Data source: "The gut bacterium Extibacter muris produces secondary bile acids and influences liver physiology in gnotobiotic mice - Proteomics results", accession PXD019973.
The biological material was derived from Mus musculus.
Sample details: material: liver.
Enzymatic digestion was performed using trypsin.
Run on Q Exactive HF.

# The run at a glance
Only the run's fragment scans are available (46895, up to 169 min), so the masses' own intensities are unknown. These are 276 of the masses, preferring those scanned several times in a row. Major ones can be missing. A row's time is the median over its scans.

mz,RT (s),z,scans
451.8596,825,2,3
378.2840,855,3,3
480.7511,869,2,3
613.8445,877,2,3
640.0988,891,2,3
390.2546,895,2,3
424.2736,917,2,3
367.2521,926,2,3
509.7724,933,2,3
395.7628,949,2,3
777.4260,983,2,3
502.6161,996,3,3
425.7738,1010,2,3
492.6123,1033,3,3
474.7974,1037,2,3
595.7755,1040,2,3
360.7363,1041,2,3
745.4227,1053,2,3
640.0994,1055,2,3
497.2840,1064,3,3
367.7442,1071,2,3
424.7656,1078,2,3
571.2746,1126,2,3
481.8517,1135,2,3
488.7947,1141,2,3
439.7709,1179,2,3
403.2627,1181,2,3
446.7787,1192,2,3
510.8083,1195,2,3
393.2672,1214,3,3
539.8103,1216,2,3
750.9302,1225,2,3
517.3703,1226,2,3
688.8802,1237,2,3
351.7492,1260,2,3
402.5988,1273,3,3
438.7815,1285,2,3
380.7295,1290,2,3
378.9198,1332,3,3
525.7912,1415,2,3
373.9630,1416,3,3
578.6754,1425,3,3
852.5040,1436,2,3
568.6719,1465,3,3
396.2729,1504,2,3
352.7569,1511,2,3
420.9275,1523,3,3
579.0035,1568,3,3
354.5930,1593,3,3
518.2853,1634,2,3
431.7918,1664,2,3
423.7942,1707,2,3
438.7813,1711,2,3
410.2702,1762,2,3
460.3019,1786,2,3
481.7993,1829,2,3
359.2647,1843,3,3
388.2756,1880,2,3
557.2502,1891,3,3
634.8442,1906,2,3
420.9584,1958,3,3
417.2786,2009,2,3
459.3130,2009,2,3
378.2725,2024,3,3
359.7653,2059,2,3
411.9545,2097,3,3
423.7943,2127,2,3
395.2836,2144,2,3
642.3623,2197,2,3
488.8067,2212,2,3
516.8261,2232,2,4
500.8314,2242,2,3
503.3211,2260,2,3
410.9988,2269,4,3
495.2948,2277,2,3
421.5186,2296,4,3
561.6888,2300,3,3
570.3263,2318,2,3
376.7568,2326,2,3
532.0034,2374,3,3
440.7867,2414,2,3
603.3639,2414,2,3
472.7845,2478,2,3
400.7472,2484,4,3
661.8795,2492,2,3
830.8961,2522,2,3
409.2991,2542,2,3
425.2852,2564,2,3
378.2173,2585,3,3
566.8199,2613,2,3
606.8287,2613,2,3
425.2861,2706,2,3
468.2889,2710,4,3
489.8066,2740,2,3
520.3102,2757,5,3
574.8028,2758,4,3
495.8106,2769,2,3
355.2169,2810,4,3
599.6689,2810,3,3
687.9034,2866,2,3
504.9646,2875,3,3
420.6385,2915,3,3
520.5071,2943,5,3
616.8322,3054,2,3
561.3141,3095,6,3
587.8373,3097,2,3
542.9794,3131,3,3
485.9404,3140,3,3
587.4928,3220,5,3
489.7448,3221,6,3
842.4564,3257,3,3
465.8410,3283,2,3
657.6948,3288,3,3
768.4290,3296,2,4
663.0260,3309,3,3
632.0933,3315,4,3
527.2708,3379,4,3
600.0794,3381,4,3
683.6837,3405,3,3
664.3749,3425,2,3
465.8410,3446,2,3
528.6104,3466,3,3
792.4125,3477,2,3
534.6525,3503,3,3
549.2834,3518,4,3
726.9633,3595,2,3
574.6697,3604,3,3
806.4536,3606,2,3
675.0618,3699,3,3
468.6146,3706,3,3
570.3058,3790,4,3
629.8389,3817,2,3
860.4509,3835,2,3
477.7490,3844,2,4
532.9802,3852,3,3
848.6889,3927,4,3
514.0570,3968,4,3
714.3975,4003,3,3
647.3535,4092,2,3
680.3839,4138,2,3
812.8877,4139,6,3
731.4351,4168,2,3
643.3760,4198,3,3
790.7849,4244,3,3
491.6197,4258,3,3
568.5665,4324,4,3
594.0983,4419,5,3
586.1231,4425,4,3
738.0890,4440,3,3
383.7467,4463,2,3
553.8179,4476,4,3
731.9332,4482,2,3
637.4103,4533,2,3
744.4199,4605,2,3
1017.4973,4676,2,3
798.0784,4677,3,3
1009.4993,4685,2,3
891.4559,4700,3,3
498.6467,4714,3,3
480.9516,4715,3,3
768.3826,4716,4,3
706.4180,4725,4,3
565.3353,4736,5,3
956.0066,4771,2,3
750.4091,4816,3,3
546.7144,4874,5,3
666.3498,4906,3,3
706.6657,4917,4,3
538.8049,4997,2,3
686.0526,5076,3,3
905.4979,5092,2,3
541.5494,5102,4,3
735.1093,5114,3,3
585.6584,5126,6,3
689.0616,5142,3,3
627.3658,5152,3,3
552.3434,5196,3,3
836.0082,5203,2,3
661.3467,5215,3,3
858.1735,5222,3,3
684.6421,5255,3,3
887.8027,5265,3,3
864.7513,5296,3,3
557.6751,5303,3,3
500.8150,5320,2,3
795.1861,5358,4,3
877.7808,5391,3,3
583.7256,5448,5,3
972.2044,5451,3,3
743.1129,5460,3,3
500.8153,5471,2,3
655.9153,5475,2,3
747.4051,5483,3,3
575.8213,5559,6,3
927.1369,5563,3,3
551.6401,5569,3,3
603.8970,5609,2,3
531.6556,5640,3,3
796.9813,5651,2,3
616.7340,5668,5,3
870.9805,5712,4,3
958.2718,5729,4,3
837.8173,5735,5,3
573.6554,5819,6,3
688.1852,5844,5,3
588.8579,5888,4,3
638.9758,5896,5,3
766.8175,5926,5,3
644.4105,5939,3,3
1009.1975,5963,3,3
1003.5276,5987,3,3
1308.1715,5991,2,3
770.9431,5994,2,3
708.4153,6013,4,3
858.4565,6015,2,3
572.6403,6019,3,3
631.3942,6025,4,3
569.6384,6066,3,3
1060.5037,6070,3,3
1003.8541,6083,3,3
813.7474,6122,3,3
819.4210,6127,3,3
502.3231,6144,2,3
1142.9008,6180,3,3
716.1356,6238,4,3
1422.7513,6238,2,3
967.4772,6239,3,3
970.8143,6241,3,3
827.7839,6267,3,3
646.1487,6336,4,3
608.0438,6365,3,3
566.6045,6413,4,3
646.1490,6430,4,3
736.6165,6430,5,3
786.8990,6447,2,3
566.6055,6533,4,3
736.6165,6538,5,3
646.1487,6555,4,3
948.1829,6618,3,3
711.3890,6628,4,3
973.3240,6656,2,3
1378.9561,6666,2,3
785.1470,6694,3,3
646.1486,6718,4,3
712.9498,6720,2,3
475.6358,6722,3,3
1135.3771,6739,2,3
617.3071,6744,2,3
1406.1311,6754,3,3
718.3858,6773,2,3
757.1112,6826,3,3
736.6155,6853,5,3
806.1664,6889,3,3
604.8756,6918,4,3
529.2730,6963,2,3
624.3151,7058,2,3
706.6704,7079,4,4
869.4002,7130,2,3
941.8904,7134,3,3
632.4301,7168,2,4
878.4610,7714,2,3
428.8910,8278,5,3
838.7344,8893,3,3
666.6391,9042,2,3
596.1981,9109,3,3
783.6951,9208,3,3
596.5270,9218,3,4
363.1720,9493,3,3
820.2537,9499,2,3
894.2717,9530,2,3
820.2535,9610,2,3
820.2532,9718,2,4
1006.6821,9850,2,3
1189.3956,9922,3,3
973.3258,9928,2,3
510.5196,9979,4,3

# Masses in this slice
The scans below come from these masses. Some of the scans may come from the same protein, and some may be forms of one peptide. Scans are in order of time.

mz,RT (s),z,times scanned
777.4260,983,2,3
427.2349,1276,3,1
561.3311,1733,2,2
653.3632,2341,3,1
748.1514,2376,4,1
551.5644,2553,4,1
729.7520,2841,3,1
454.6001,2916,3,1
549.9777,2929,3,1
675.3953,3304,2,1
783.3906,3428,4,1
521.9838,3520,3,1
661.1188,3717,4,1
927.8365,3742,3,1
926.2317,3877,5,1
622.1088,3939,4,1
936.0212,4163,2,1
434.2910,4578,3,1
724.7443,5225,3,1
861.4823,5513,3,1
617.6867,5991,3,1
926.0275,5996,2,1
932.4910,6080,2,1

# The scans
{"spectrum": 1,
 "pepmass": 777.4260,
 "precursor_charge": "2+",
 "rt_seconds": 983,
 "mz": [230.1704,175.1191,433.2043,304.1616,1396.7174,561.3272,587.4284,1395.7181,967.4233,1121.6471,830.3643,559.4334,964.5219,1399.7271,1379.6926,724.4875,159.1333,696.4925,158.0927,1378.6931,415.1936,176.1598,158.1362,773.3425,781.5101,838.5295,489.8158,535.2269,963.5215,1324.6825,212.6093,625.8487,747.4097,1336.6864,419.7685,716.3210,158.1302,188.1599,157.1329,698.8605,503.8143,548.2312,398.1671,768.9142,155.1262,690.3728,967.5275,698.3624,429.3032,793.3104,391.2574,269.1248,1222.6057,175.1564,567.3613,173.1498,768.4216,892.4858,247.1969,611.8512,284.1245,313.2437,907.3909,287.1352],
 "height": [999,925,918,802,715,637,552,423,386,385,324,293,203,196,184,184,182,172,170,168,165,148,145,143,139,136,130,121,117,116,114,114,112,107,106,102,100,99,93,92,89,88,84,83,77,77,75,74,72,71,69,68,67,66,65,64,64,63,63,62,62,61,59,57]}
Peaks accounted for:
158.0927,y1-17
175.1191,y1
230.1704,cleaved tag
284.1245,internal PAD
287.1352,y2-17
304.1616,y2
415.1936,y3-18
433.2043,y3
503.8143,b6^2
548.2312,y4
559.4334,a1
561.3272,b7^2
587.4284,b1
625.8487,b8^2
690.3728,b9^2
696.4925,a2
716.3210,y6
724.4875,b2
768.4216,precursor-18^2
768.9142,precursor-17^2
773.3425,y7
781.5101,b3
830.3643,y8
838.5295,b4
967.4233,y9
1121.6471,b7
Top hit: [TMT6plex]-K[TMT6plex]HGGPADEER
Confidence in the match: almost certain, 99%

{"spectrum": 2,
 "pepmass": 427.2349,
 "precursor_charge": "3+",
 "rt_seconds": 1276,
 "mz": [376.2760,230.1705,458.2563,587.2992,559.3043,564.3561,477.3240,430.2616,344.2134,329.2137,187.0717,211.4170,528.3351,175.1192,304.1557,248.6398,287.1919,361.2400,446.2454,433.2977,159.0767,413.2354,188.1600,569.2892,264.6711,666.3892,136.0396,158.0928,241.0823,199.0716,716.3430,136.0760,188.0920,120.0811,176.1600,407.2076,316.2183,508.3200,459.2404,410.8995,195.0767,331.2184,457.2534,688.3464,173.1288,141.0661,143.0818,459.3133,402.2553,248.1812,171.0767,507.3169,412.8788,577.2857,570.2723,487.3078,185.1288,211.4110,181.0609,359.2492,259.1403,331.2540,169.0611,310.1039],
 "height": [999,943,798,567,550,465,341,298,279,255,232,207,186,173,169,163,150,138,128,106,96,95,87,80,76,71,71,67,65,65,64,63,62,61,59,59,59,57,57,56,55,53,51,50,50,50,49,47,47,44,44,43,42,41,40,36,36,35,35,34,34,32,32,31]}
Peaks accounted for:
230.1705,cleaved tag
287.1919,b1
316.2183,a2
344.2134,b2
359.2492,y1-17
376.2760,y1
430.2616,a3
458.2563,b3
459.3133,y2-18
477.3240,y2
559.3043,a4
564.3561,y3
569.2892,b4-18
570.2723,b4-17
587.2992,b4
688.3464,a5
716.3430,b5
Top hit: [TMT6plex]-GGNEESTK[TMT6plex]
Confidence in the match: almost certain, 99%

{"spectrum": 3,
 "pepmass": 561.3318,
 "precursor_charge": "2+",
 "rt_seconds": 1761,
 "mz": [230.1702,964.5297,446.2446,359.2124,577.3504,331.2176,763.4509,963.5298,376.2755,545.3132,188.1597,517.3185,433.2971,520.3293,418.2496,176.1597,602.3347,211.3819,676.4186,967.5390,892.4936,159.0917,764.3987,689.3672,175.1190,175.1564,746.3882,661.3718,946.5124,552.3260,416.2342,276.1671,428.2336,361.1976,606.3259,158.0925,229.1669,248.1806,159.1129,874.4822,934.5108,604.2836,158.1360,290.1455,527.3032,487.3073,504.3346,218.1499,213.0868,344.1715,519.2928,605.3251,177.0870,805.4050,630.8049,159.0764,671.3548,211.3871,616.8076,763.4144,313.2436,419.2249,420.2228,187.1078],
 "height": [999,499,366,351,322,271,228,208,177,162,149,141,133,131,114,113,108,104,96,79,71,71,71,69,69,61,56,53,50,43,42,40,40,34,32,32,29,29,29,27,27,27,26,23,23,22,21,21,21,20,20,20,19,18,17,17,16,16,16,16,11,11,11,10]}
Peaks accounted for:
159.1129,internal SV-28
187.1078,internal SV
230.1702,cleaved tag
331.2176,a1
359.2124,b1
376.2755,y1
418.2496,a2
428.2336,b2-18
433.2971,y2
446.2446,b2
517.3185,a3
520.3293,y3
527.3032,b3-18
545.3132,b3
552.3260,precursor-18^2
577.3504,y4
602.3347,b4
661.3718,a5
671.3548,b5-18
676.4186,y5
689.3672,b5
746.3882,b6
763.4509,y6
Top hit: [TMT6plex]-ESVGSGK[TMT6plex]
Confidence in the match: almost certain, 99%

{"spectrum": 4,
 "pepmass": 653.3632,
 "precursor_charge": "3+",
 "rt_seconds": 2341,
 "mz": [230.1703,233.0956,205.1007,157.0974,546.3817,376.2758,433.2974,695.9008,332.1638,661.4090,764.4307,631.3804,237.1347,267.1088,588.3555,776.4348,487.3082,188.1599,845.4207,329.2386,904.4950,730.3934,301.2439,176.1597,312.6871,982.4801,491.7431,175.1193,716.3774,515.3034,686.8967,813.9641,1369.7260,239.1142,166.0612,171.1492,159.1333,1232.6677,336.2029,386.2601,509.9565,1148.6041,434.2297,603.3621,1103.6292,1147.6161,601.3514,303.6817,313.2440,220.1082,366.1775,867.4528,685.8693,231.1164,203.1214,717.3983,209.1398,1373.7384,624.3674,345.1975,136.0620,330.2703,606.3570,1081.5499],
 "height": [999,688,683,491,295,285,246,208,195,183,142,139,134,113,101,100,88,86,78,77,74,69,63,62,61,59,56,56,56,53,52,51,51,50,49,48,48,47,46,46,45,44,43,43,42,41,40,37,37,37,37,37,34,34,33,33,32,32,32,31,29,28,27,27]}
Peaks accounted for:
203.1214,internal MV-28
205.1007,a2
209.1398,internal VH-28
230.1703,cleaved tag
231.1164,internal MV
233.0956,b2
237.1347,internal VH
239.1142,internal HE-28
267.1088,internal HE
332.1638,b3
336.2029,internal VVH
366.1775,internal VHE
376.2758,y1
433.2974,y2
487.3082,internal EK[TMT6plex]
546.3817,y3
601.3514,internal K[TMT6plex]QD
606.3570,internal HEK[TMT6plex]-18
624.3674,internal HEK[TMT6plex]
631.3804,y7^2
661.4090,y4
686.8967,y8-18^2
695.9008,y8^2
716.3774,internal K[TMT6plex]QDD
730.3934,internal EK[TMT6plex]QD
764.4307,y9^2
776.4348,y5
813.9641,y10^2
904.4950,y6
Top hit: TMVVHEK[TMT6plex]QDDLGK[TMT6plex]
Confidence in the match: almost certain, 99%

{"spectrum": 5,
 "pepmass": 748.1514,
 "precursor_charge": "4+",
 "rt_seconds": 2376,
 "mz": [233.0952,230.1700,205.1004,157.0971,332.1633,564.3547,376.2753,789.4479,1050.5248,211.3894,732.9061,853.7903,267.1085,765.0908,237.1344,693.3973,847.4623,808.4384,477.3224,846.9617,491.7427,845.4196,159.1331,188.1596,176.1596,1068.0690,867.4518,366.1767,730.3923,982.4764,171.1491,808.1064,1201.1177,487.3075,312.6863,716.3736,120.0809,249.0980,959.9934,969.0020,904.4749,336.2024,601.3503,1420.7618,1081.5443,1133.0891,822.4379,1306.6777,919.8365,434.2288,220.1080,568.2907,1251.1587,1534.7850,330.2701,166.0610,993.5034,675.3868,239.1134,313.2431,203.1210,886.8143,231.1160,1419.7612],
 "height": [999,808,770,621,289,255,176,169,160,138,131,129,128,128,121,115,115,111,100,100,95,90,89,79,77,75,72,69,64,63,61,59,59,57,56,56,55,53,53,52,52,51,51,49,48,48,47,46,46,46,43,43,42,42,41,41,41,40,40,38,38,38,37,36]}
Relative to scan 4, this peptide measures about 1031.51 Da heavier. Shared peaks include that scan's b2, b3 and y1.
Peaks accounted for:
203.1210,internal MV-28
205.1004,a2
230.1700,cleaved tag
231.1160,internal MV
233.0952,b2
237.1344,internal VH
239.1134,internal HE-28
249.0980,internal HE-18
267.1085,internal HE
332.1633,b3
336.2024,internal VVH
366.1767,internal VHE
376.2753,y1
477.3224,y2
487.3075,internal EK[TMT6plex]
564.3547,y3
568.2907,b5
601.3503,internal K[TMT6plex]QD
675.3868,y4-18
693.3973,y4
716.3736,internal K[TMT6plex]QDD
730.3923,internal EK[TMT6plex]QD
732.9061,y10^2
765.0908,y15^3
789.4479,y11^2
808.1064,y16^3
808.4384,y16^3 iso1
822.4379,y5
846.9617,y12^2
847.4623,y12^2 iso1
853.7903,y17^3
886.8143,y18^3
904.4749,y13^2
919.8365,y19^3
959.9934,y14-17^2
993.5034,y7
1050.5248,y8
Top hit: TMVVHEK[TMT6plex]QDDLGK[TMT6plex]GGNEESTK[TMT6plex]
Confidence in the match: almost certain, 99%

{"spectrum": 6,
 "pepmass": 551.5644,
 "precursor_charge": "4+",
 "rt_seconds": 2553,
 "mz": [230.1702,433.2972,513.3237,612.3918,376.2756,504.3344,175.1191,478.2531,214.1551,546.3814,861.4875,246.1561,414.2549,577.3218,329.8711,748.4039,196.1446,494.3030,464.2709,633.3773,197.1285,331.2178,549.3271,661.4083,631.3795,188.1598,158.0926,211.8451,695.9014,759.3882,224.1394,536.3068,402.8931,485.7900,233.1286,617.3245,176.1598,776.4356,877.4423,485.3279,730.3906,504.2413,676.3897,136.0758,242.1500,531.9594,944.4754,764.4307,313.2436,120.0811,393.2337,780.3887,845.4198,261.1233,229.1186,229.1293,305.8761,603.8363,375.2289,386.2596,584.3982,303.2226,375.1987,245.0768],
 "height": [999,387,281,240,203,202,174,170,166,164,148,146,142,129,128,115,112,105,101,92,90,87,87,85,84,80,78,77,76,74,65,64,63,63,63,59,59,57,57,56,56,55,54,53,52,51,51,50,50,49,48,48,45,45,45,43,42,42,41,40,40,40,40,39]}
Compared with scan 4, the neutral mass is about 245.16 Da heavier. The peaks in common include scan 4's y1, y2, y3, y4, y5, y7^2, y8^2 and y9^2. Shifted by that mass: scan 4's b2 to 478.2531, b3 to 577.3218.
Peaks accounted for:
230.1702,cleaved tag
303.2226,a1
331.2178,b1
376.2756,y1
414.2549,b2-64
433.2972,y2
464.2709,y8^3
478.2531,b2
513.3237,b3-64
546.3814,y3
549.3271,a3
577.3218,b3
612.3918,b4-64
631.3795,y7^2
661.4083,y4
676.3897,b4
695.9014,y8^2
730.3906,internal EK[TMT6plex]QD
764.4307,y9^2
776.4356,y5
Top hit: [TMT6plex]-TM[Oxidation]VVHEK[TMT6plex]QDDLGK[TMT6plex]
Confidence in the match: almost certain, 99%
Probably mixed in: [TMT6plex]-K[TMT6plex]REDC[Carbamidomethyl]SPADK[TMT6plex]PYIEEAR [z=5] - y1 175.1191, y2 246.1561, y3 375.1987, y4 504.2413, y5 617.3245, y6 780.3887, y7 877.4423

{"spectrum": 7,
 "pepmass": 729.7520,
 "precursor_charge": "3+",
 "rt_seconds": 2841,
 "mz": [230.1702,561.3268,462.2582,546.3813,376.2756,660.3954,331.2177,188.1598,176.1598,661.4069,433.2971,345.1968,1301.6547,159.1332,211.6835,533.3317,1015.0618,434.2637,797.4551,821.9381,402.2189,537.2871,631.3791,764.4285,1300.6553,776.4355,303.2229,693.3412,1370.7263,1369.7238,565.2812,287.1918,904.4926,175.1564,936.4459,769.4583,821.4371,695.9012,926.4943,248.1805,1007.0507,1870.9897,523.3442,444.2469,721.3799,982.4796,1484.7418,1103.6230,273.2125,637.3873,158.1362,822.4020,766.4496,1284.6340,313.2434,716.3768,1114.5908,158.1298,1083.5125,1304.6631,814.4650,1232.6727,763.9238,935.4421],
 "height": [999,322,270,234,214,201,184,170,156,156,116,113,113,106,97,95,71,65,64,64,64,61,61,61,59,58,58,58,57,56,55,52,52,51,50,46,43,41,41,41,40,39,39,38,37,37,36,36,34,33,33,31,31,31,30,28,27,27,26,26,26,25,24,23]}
Relative to scan 4, this peptide measures about 229.17 Da heavier. Recurring here: that scan's y2, y3, y4, y5, y6, y7^2, y8^2 and y9^2. Moved by the same mass: that scan's b2 to 462.2582, b3 to 561.3268.
Peaks accounted for:
230.1702,cleaved tag
303.2229,a1
331.2177,b1
376.2756,y1
433.2971,y2
434.2637,a2
444.2469,b2-18
462.2582,b2
533.3317,a3
546.3813,y3
561.3268,b3
631.3791,y7^2
660.3954,b4
661.4069,y4
695.9012,y8^2
716.3768,internal K[TMT6plex]QDD
763.9238,b9^2
764.4285,y9^2
769.4583,a5
776.4355,y5
797.4551,b5
821.4371,b10^2
821.9381,b10^2 iso1
904.4926,y6
926.4943,b6
Top hit: [TMT6plex]-TMVVHEK[TMT6plex]QDDLGK[TMT6plex]
Confidence in the match: almost certain, 99%
Probably mixed in: [TMT6plex]-DGYQQNFK[TMT6plex] [z=2] - b2 402.2189, y2 523.3442, b3 565.2812, y3 637.3873, b4 693.3412, b6 935.4421

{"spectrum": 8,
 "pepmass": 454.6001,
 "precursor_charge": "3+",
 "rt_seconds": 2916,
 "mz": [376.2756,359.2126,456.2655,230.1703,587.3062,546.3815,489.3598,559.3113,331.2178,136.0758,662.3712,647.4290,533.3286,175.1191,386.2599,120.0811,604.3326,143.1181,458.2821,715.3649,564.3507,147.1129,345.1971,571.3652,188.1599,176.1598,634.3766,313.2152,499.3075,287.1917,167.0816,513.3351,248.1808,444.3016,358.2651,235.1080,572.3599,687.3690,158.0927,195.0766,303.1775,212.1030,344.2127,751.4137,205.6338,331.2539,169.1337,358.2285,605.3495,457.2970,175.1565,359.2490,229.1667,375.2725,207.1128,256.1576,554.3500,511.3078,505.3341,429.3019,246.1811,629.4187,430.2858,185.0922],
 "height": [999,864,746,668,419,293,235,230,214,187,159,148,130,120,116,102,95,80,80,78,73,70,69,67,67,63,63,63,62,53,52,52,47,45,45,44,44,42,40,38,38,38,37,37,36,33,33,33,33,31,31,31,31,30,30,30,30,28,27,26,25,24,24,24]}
Peaks accounted for:
230.1703,cleaved tag
331.2178,a1
358.2651,y1-18
359.2126,b1
359.2490,y1-17
376.2756,y1
456.2655,b2
489.3598,y2
546.3815,y3
559.3113,a3
587.3062,b3
629.4187,y4-18
647.4290,y4
687.3690,a4
715.3649,b4
Top hit: [TMT6plex]-EPMQTGIK[TMT6plex]
Confidence in the match: more likely than not, 70%
Lower-ranked matches: [TMT6plex]-EPMQTGLK[TMT6plex] [less likely, 25%]

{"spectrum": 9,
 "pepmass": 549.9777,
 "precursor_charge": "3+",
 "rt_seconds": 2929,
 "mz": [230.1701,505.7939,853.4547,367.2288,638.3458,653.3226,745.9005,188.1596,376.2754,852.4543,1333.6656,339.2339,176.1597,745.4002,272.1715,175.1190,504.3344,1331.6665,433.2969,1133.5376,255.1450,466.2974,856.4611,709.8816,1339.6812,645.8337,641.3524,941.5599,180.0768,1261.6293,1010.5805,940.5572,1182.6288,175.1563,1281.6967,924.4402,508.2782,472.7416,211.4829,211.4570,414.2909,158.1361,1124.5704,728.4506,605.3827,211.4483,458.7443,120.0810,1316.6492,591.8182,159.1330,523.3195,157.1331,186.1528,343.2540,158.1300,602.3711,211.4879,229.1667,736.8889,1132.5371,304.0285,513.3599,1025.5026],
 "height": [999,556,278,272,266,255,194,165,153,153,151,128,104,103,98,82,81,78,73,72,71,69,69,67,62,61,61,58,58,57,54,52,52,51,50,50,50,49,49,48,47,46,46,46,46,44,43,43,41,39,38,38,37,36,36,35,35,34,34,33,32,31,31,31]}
Peaks accounted for: none made
Top hit: no confident match

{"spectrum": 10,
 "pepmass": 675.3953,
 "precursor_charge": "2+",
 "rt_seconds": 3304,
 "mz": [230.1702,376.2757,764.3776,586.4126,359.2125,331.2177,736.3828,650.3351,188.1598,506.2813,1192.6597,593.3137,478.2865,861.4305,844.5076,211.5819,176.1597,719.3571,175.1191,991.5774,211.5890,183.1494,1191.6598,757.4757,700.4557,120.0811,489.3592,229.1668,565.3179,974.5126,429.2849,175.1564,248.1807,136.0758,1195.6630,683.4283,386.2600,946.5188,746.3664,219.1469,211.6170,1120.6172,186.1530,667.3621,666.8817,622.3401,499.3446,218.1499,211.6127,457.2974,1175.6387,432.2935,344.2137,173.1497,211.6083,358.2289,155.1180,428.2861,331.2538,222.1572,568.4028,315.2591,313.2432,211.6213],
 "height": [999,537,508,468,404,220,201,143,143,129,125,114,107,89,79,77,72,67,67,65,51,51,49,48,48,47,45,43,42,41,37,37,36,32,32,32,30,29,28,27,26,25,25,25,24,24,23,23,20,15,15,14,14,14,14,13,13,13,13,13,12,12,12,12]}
Peaks accounted for:
120.0811,Imm-F
230.1702,cleaved tag
331.2177,a1
359.2125,b1
376.2757,y1
478.2865,a2
489.3592,y2
506.2813,b2
565.3179,a3
568.4028,y3-18
586.4126,y3
593.3137,b3
622.3401,a4
650.3351,b4
666.8817,precursor-17^2
683.4283,y4-17
700.4557,y4
736.3828,a5
746.3664,b5-18
757.4757,y5
764.3776,b5
844.5076,y6
861.4305,b6
946.5188,a7
974.5126,b7
991.5774,y7
Top hit: [TMT6plex]-EFSGNPIK[TMT6plex]
Confidence in the match: almost certain, 99%

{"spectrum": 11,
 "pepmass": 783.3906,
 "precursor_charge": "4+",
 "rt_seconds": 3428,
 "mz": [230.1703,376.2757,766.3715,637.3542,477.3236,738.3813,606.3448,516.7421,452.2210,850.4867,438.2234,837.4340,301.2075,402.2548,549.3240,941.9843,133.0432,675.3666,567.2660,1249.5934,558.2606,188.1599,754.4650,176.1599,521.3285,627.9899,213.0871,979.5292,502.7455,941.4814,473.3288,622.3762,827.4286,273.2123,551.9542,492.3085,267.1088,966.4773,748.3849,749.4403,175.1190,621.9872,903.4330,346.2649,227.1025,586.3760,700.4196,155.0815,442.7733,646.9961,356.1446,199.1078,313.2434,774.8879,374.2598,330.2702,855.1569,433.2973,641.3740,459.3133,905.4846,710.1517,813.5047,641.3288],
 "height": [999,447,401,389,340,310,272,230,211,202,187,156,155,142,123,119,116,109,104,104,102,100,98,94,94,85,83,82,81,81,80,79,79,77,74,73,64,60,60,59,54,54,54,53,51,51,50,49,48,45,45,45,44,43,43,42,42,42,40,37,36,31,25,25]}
Peaks accounted for:
133.0432,Imm-C(cam)
155.0815,internal GP
199.1078,internal PE-28
227.1025,internal PE
230.1703,cleaved tag
267.1088,internal HE
273.2123,a1
301.2075,b1
356.1446,internal PEE
374.2598,a2
376.2757,y1
402.2548,b2
452.2210,b6^2
459.3133,y2-18
477.3236,y2
516.7421,b7^2
521.3285,a3
549.3240,b3
551.9542,b10^3
558.2606,b8-18^2
567.2660,b8^2
586.3760,internal K[TMT6plex]LD
606.3448,b4
622.3762,internal TYK[TMT6plex]
627.9899,b12^3
637.3542,y3
646.9961,b13^3
738.3813,a5
748.3849,y4-18
749.4403,internal YK[TMT6plex]LD
766.3715,b5
827.4286,b10^2
837.4340,y5
903.4330,b6
941.4814,b12^2
941.9843,b12^2 iso1
966.4773,y6
1249.5934,y9
Top hit: [TMT6plex]-ATFGC[Carbamidomethyl]HETYK[TMT6plex]LDGPEEAEC[Carbamidomethyl]TK[TMT6plex]
Confidence in the match: almost certain, 99%

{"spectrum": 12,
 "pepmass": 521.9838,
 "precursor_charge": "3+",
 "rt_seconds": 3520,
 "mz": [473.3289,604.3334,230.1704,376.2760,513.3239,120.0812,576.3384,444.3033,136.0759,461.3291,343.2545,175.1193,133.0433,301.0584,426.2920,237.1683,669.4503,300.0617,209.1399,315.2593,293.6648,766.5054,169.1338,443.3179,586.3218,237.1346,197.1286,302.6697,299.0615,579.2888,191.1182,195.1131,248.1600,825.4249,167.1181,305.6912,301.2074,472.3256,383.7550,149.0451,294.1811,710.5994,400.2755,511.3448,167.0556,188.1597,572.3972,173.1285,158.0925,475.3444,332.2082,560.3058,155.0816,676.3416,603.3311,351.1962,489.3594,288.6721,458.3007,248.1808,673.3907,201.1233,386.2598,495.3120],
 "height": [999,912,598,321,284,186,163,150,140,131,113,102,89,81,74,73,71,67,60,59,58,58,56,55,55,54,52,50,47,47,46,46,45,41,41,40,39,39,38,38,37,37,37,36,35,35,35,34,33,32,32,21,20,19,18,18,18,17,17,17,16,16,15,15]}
Peaks accounted for:
133.0433,Imm-C(cam)
167.1181,internal PP-28
169.1338,internal PV-28
195.1131,internal PP
197.1286,internal PV
230.1704,cleaved tag
237.1683,y2^2
294.1811,internal PPV
315.2593,a1
343.2545,b1
376.2760,y1
383.7550,y5^2
426.2920,b2-18
444.3033,b2
473.3289,y2
572.3972,y3
576.3384,a3
586.3218,b3-18
604.3334,b3
669.4503,y4
766.5054,y5
Top hit: [TMT6plex]-ITC[Carbamidomethyl]PPPPVPK[TMT6plex]
Confidence in the match: almost certain, 99%

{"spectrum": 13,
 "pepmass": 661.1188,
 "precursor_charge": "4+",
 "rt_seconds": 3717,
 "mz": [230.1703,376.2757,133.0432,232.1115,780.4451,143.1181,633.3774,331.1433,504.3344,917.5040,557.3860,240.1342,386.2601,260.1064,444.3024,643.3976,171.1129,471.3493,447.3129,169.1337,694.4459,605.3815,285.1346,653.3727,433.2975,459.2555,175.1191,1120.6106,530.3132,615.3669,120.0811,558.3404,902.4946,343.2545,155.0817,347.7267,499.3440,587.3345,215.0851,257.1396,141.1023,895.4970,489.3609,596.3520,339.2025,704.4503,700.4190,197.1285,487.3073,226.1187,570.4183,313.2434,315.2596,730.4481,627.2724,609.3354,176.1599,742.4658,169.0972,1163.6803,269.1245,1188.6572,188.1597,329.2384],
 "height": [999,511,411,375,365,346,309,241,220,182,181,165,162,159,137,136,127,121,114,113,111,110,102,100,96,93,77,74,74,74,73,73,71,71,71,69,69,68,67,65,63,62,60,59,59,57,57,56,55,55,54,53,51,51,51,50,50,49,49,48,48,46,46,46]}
Peaks accounted for:
120.0811,Imm-F
133.0432,Imm-C(cam)
143.1181,a2
171.1129,b2
230.1703,cleaved tag
331.1433,b3
376.2757,y1
459.2555,y5^2
487.3073,y2-17
504.3344,y2
530.3132,internal K[TMT6plex]GD
570.4183,internal VLK[TMT6plex]
587.3345,internal K[TMT6plex]GDG
615.3669,y3-18
633.3774,y3
643.3976,internal LK[TMT6plex]GD
730.4481,internal C[Carbamidomethyl]VLK[TMT6plex]
780.4451,y4
917.5040,y5
1188.6572,y8
Top hit: AVC[Carbamidomethyl]VLK[TMT6plex]GDGPVQGTIHFEQK[TMT6plex]
Confidence in the match: highly likely, 90%

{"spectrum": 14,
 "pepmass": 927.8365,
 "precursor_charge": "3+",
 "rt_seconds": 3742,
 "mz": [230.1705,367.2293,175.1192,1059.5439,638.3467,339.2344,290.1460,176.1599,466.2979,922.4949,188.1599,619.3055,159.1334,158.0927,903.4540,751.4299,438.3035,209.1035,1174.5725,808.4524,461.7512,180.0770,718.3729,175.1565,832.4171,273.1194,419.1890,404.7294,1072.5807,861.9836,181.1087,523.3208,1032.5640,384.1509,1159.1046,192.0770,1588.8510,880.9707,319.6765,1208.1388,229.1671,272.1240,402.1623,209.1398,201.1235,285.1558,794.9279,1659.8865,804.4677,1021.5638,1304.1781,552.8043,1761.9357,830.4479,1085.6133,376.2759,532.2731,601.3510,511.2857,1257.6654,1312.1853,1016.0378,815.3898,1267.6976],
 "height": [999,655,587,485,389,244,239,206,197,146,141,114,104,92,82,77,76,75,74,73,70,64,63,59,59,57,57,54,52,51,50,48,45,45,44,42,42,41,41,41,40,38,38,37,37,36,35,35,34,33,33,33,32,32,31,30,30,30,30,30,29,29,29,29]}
Peaks accounted for:
158.0927,y1-17
175.1192,y1
201.1235,internal VT
230.1705,cleaved tag
272.1240,internal VGD
273.1194,y2-17
285.1558,internal LGN
290.1460,y2
319.6765,b4^2
339.2344,a1
367.2293,b1
402.1623,y3-17
404.7294,b6^2
419.1890,y3
438.3035,a2
461.7512,b7^2
466.2979,b2
511.2857,b8^2
523.3208,b3
532.2731,y4
552.8043,b9-18^2
601.3510,internal AGK[TMT6plex]D
619.3055,y5
638.3467,b4
718.3729,y6
751.4299,b5
794.9279,y13^2
804.4677,b12^2
808.4524,b6
815.3898,y7-17
830.4479,y14^2
832.4171,y7
861.9836,b13^2
880.9707,y15^2
903.4540,y8
922.4949,b7
1016.0378,y18^2
1021.5638,b8
1032.5640,b17^2
1059.5439,y10
1072.5807,y19^2
1174.5725,y11
1208.1388,y22^2
1588.8510,y13
1659.8865,y14
Top hit: [TMT6plex]-HVGDLGNVTAGK[TMT6plex]DGVANVSIEDR
Confidence in the match: almost certain, 99%

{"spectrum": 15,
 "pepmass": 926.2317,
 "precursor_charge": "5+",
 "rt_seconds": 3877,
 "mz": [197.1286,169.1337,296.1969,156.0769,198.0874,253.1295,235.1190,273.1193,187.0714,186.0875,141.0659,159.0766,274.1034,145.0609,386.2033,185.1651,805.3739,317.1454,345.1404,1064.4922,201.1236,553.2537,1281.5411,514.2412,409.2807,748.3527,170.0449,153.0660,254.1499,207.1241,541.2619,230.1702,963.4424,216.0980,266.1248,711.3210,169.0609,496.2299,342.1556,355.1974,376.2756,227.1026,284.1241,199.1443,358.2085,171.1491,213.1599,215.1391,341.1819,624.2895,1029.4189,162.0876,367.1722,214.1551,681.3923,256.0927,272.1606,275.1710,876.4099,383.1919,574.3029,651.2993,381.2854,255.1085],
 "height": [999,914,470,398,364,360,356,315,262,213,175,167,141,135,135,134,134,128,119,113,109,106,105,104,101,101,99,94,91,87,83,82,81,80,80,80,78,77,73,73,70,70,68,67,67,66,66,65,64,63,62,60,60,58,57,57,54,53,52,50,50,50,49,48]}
Peaks accounted for: none made
Top hit: no confident match

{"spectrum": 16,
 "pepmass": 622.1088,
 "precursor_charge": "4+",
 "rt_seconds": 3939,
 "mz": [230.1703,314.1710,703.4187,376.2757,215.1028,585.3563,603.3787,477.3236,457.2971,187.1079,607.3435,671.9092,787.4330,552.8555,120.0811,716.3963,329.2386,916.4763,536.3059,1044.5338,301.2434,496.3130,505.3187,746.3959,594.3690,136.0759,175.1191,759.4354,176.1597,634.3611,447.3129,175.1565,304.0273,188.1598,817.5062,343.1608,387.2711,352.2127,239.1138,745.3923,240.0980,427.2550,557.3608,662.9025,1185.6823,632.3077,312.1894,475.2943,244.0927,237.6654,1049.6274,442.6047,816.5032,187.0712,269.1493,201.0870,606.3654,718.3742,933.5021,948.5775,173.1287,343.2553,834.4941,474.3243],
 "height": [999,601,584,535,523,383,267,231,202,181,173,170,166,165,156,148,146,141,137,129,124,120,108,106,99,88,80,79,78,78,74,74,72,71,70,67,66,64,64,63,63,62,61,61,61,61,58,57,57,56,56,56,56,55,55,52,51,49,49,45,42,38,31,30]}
Peaks accounted for:
230.1703,cleaved tag
301.2434,a1
329.2386,b1
376.2757,y1
457.2971,b2
496.3130,y4^2
505.3187,y2
552.8555,y5^2
557.3608,a3
585.3563,b3
594.3690,y6-18^2
603.3787,y6^2
634.3611,y3
662.9025,y7-18^2
671.9092,y7^2
716.3963,b4
759.4354,a5
787.4330,b5
916.4763,b6
1044.5338,b7
Top hit: [TMT6plex]-VQQMAEQVHTLK[TMT6plex]EEK[TMT6plex]
Confidence in the match: almost certain, 99%

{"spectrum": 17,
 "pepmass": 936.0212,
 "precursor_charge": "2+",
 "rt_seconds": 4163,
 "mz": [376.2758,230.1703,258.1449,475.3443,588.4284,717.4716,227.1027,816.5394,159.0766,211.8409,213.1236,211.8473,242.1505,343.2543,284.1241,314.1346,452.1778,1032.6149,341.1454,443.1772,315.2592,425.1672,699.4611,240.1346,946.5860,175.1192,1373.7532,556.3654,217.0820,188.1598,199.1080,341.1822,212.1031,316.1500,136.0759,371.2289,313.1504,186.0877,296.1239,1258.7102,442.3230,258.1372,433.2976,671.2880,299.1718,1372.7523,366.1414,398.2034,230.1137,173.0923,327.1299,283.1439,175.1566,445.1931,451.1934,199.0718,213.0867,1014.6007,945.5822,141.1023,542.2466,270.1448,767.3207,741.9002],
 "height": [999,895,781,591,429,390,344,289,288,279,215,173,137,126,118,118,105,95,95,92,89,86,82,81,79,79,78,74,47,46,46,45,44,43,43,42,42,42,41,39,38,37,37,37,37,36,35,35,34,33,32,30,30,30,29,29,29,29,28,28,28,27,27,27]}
Peaks accounted for:
159.0766,b2
186.0877,internal QG
199.0718,internal ES-18
199.1080,internal PE-28
212.1031,internal GGP
217.0820,internal ES
227.1027,internal PE
230.1703,cleaved tag
240.1346,b3-18
242.1505,internal LQ
258.1449,b3
284.1241,internal GPE
296.1239,internal PES-18
299.1718,internal LQG
314.1346,internal PES
316.1500,internal SEV
341.1454,internal GGPE
371.2289,b4
376.2758,y1
443.1772,internal PESE
445.1931,internal ESEV
475.3443,y2
542.2466,internal PESEV
588.4284,y3
671.2880,internal PESEVE
699.4611,y4-18
717.4716,y4
741.9002,y12-18^2
816.5394,y5
945.5822,y6
1014.6007,y7-18
1032.6149,y7
1258.7102,y9
1372.7523,y11
Top hit: TGVLQGGPESEVEIVK[TMT6plex]
Confidence in the match: almost certain, 99%

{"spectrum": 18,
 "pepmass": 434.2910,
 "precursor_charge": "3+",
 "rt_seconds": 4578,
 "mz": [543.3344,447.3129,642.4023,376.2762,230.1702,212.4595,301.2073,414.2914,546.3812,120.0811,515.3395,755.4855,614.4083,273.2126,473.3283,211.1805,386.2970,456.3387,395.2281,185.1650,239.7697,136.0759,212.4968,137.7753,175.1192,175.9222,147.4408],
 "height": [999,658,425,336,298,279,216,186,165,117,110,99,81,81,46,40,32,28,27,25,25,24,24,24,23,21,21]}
Peaks accounted for:
230.1702,cleaved tag
273.2126,a1
301.2073,b1
376.2762,y1
386.2970,a2
414.2914,b2
447.3129,y2
515.3395,a3
543.3344,b3
546.3812,y3
614.4083,a4
642.4023,b4
755.4855,b5
Top hit: [TMT6plex]-ALEVLVAK[TMT6plex]
Confidence in the match: almost certain, 99%

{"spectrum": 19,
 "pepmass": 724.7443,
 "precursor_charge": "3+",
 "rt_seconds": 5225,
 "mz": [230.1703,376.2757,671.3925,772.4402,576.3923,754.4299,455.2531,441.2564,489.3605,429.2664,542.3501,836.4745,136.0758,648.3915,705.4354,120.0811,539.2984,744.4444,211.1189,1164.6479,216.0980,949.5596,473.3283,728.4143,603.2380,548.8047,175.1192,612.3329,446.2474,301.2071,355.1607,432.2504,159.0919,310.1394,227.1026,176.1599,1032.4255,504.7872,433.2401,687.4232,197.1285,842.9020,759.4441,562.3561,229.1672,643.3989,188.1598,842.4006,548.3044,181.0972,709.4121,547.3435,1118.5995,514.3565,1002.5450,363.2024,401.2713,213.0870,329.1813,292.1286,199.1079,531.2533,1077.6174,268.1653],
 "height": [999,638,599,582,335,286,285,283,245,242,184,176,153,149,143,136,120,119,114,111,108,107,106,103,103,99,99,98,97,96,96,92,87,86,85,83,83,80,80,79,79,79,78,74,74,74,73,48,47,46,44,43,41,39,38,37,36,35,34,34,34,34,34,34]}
Peaks accounted for:
216.0980,internal SQ
230.1703,cleaved tag
301.2071,b1
329.1813,internal SQL
376.2757,y1
401.2713,a2
429.2664,b2
446.2474,b6-18^2
455.2531,b6^2
489.3605,y2
504.7872,b7^2
514.3565,a3
539.2984,b8-18^2
542.3501,b3
548.3044,b8^2
576.3923,y3
612.3329,b9^2
643.3989,a4
671.3925,b4
687.4232,y4-18
705.4354,y4
744.4444,a5
754.4299,b5-18
772.4402,b5
836.4745,y5
949.5596,y6
1077.6174,y7
1164.6479,y8
Top hit: [TMT6plex]-AQLETHVSQLMESLK[TMT6plex]
Confidence in the match: almost certain, 99%

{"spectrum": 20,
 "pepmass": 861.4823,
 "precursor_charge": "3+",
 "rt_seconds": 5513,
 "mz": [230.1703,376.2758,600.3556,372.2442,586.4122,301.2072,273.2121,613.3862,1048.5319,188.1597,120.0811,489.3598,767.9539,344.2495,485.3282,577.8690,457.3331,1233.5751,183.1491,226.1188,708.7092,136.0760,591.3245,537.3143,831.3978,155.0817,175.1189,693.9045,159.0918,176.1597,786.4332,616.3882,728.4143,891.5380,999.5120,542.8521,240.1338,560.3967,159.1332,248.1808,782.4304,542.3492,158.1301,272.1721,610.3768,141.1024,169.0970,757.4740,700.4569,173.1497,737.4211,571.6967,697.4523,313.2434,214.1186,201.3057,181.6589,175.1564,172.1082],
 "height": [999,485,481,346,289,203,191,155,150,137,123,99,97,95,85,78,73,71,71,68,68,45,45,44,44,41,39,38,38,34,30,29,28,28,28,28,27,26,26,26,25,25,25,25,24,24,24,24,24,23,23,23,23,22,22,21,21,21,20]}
Compared with scan 10, this peptide measures about 1232.65 Da heavier. The peaks in common include that scan's y1, y2, y3, y4 and y5.
Peaks accounted for:
120.0811,Imm-F
159.0918,Imm-W
230.1703,cleaved tag
273.2121,a1
301.2072,b1
344.2495,a2
372.2442,b2
376.2758,y1
457.3331,a3
485.3282,b3
489.3598,y2
586.4122,y3
600.3556,b4
700.4569,y4
757.4740,y5
767.9539,y10^2
786.4332,b5
1048.5319,b7
Top hit: [TMT6plex]-AAIDWFDGK[TMT6plex]EFSGNPIK[TMT6plex]
Confidence in the match: almost certain, 99%

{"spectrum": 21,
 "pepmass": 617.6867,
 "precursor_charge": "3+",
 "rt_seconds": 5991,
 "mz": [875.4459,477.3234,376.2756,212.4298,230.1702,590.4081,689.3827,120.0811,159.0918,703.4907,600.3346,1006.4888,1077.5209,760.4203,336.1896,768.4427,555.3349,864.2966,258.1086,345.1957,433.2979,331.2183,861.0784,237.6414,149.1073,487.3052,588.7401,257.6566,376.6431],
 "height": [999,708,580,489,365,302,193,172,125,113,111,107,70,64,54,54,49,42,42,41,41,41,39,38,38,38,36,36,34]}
Peaks accounted for:
159.0918,Imm-W
230.1702,cleaved tag
258.1086,internal AAD
331.2183,b1
376.2756,y1
477.3234,y2
590.4081,y3
600.3346,b3-18
689.3827,b4
703.4907,y4
760.4203,b5
875.4459,b6
1006.4888,b7
1077.5209,b8
Top hit: [TMT6plex]-TWTAADMAALITK[TMT6plex]
Confidence in the match: almost certain, 99%

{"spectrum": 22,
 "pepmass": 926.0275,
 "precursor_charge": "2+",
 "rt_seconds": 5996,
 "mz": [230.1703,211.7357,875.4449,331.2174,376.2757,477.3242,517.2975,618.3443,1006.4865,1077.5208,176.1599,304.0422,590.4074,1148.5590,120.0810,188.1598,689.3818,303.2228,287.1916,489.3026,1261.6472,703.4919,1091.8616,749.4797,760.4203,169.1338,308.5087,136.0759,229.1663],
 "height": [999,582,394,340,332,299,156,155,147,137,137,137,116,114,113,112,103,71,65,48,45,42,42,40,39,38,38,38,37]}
The same neutral mass as scan 21, in a different charge state and at about the same time. Recurring here: scan 21's b5, b6, b7, b8, y1, y2, y3 and y4.
Peaks accounted for:
230.1703,cleaved tag
303.2228,a1
331.2174,b1
376.2757,y1
477.3242,y2
489.3026,a2
517.2975,b2
590.4074,y3
618.3443,b3
689.3818,b4
703.4919,y4
760.4203,b5
875.4449,b6
1006.4865,b7
1077.5208,b8
1148.5590,b9
1261.6472,b10
Top hit: [TMT6plex]-TWTAADMAALITK[TMT6plex]
Confidence in the match: almost certain, 99%

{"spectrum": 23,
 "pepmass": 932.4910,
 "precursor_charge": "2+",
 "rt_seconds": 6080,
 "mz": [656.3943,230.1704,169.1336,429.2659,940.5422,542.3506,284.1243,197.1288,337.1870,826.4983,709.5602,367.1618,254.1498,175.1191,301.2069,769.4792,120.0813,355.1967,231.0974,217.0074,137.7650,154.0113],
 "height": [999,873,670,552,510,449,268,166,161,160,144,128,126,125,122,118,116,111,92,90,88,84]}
Peaks accounted for: none made
Top hit: no reliable match

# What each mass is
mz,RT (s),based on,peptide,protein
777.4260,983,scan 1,[TMT6plex]-K[TMT6plex]HGGPADEER,Sod1
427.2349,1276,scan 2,[TMT6plex]-GGNEESTK[TMT6plex],Sod1
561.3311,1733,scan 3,[TMT6plex]-ESVGSGK[TMT6plex],Akr1a1
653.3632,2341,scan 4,TMVVHEK[TMT6plex]QDDLGK[TMT6plex],Sod1
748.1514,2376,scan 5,TMVVHEK[TMT6plex]QDDLGK[TMT6plex]GGNEESTK[TMT6plex],Sod1
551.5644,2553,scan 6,[TMT6plex]-TM[Oxidation]VVHEK[TMT6plex]QDDLGK[TMT6plex],Sod1
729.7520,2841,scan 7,[TMT6plex]-TMVVHEK[TMT6plex]QDDLGK[TMT6plex],Sod1
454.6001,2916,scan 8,[TMT6plex]-EPMQTGIK[TMT6plex] (I or L uncertain),Atp5f1a
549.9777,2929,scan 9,unlabelled,-
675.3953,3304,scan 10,[TMT6plex]-EFSGNPIK[TMT6plex],Fus
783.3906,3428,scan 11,[TMT6plex]-ATFGC[Carbamidomethyl]HETYK[TMT6plex]LDGPEEAEC[Carbamidomethyl]TK[TMT6plex],Apoh
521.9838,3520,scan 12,[TMT6plex]-ITC[Carbamidomethyl]PPPPVPK[TMT6plex],Apoh
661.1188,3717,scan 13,AVC[Carbamidomethyl]VLK[TMT6plex]GDGPVQGTIHFEQK[TMT6plex],Sod1
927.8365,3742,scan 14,[TMT6plex]-HVGDLGNVTAGK[TMT6plex]DGVANVSIEDR,Sod1
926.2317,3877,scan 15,unlabelled,-
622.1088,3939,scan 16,[TMT6plex]-VQQMAEQVHTLK[TMT6plex]EEK[TMT6plex],Golga2
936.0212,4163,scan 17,TGVLQGGPESEVEIVK[TMT6plex],Pklr
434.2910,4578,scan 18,[TMT6plex]-ALEVLVAK[TMT6plex],Akr1a1
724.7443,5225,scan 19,[TMT6plex]-AQLETHVSQLMESLK[TMT6plex],Golga2
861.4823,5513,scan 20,[TMT6plex]-AAIDWFDGK[TMT6plex]EFSGNPIK[TMT6plex],Fus
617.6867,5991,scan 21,[TMT6plex]-TWTAADMAALITK[TMT6plex],H2-D1 (or a close relative)
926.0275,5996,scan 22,[TMT6plex]-TWTAADMAALITK[TMT6plex],H2-D1 (or a close relative)
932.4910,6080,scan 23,unlabelled,-

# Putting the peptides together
- Scans 1, 2, 4, 5, 6, 7, 13 and 14: 6 peptides of Superoxide dismutase [Cu-Zn] (Sod1, P08228). These scans cover residues 5-24, 71-103 and 117-137 of its 154 residues.
- Scans 3 and 18: 2 peptides of Aldo-keto reductase family 1 member A1 (Akr1a1, Q9JII6). These scans cover residues 62-68 and 146-153 of its 325 residues.
- Scans 10 and 20: 2 peptides of RNA-binding protein FUS (Fus, P56959). These scans cover residues 342-358 of its 518 residues.
- Scans 11 and 12: 2 peptides of Beta-2-glycoprotein 1 (Apoh, Q01339). These scans cover residues 140-149 and 230-250 of its 345 residues.
- Scans 16 and 19: 2 peptides of Golgin subfamily A member 2 (Golga2, Q921M4). These scans cover residues 373-387 and 411-425 of its 999 residues.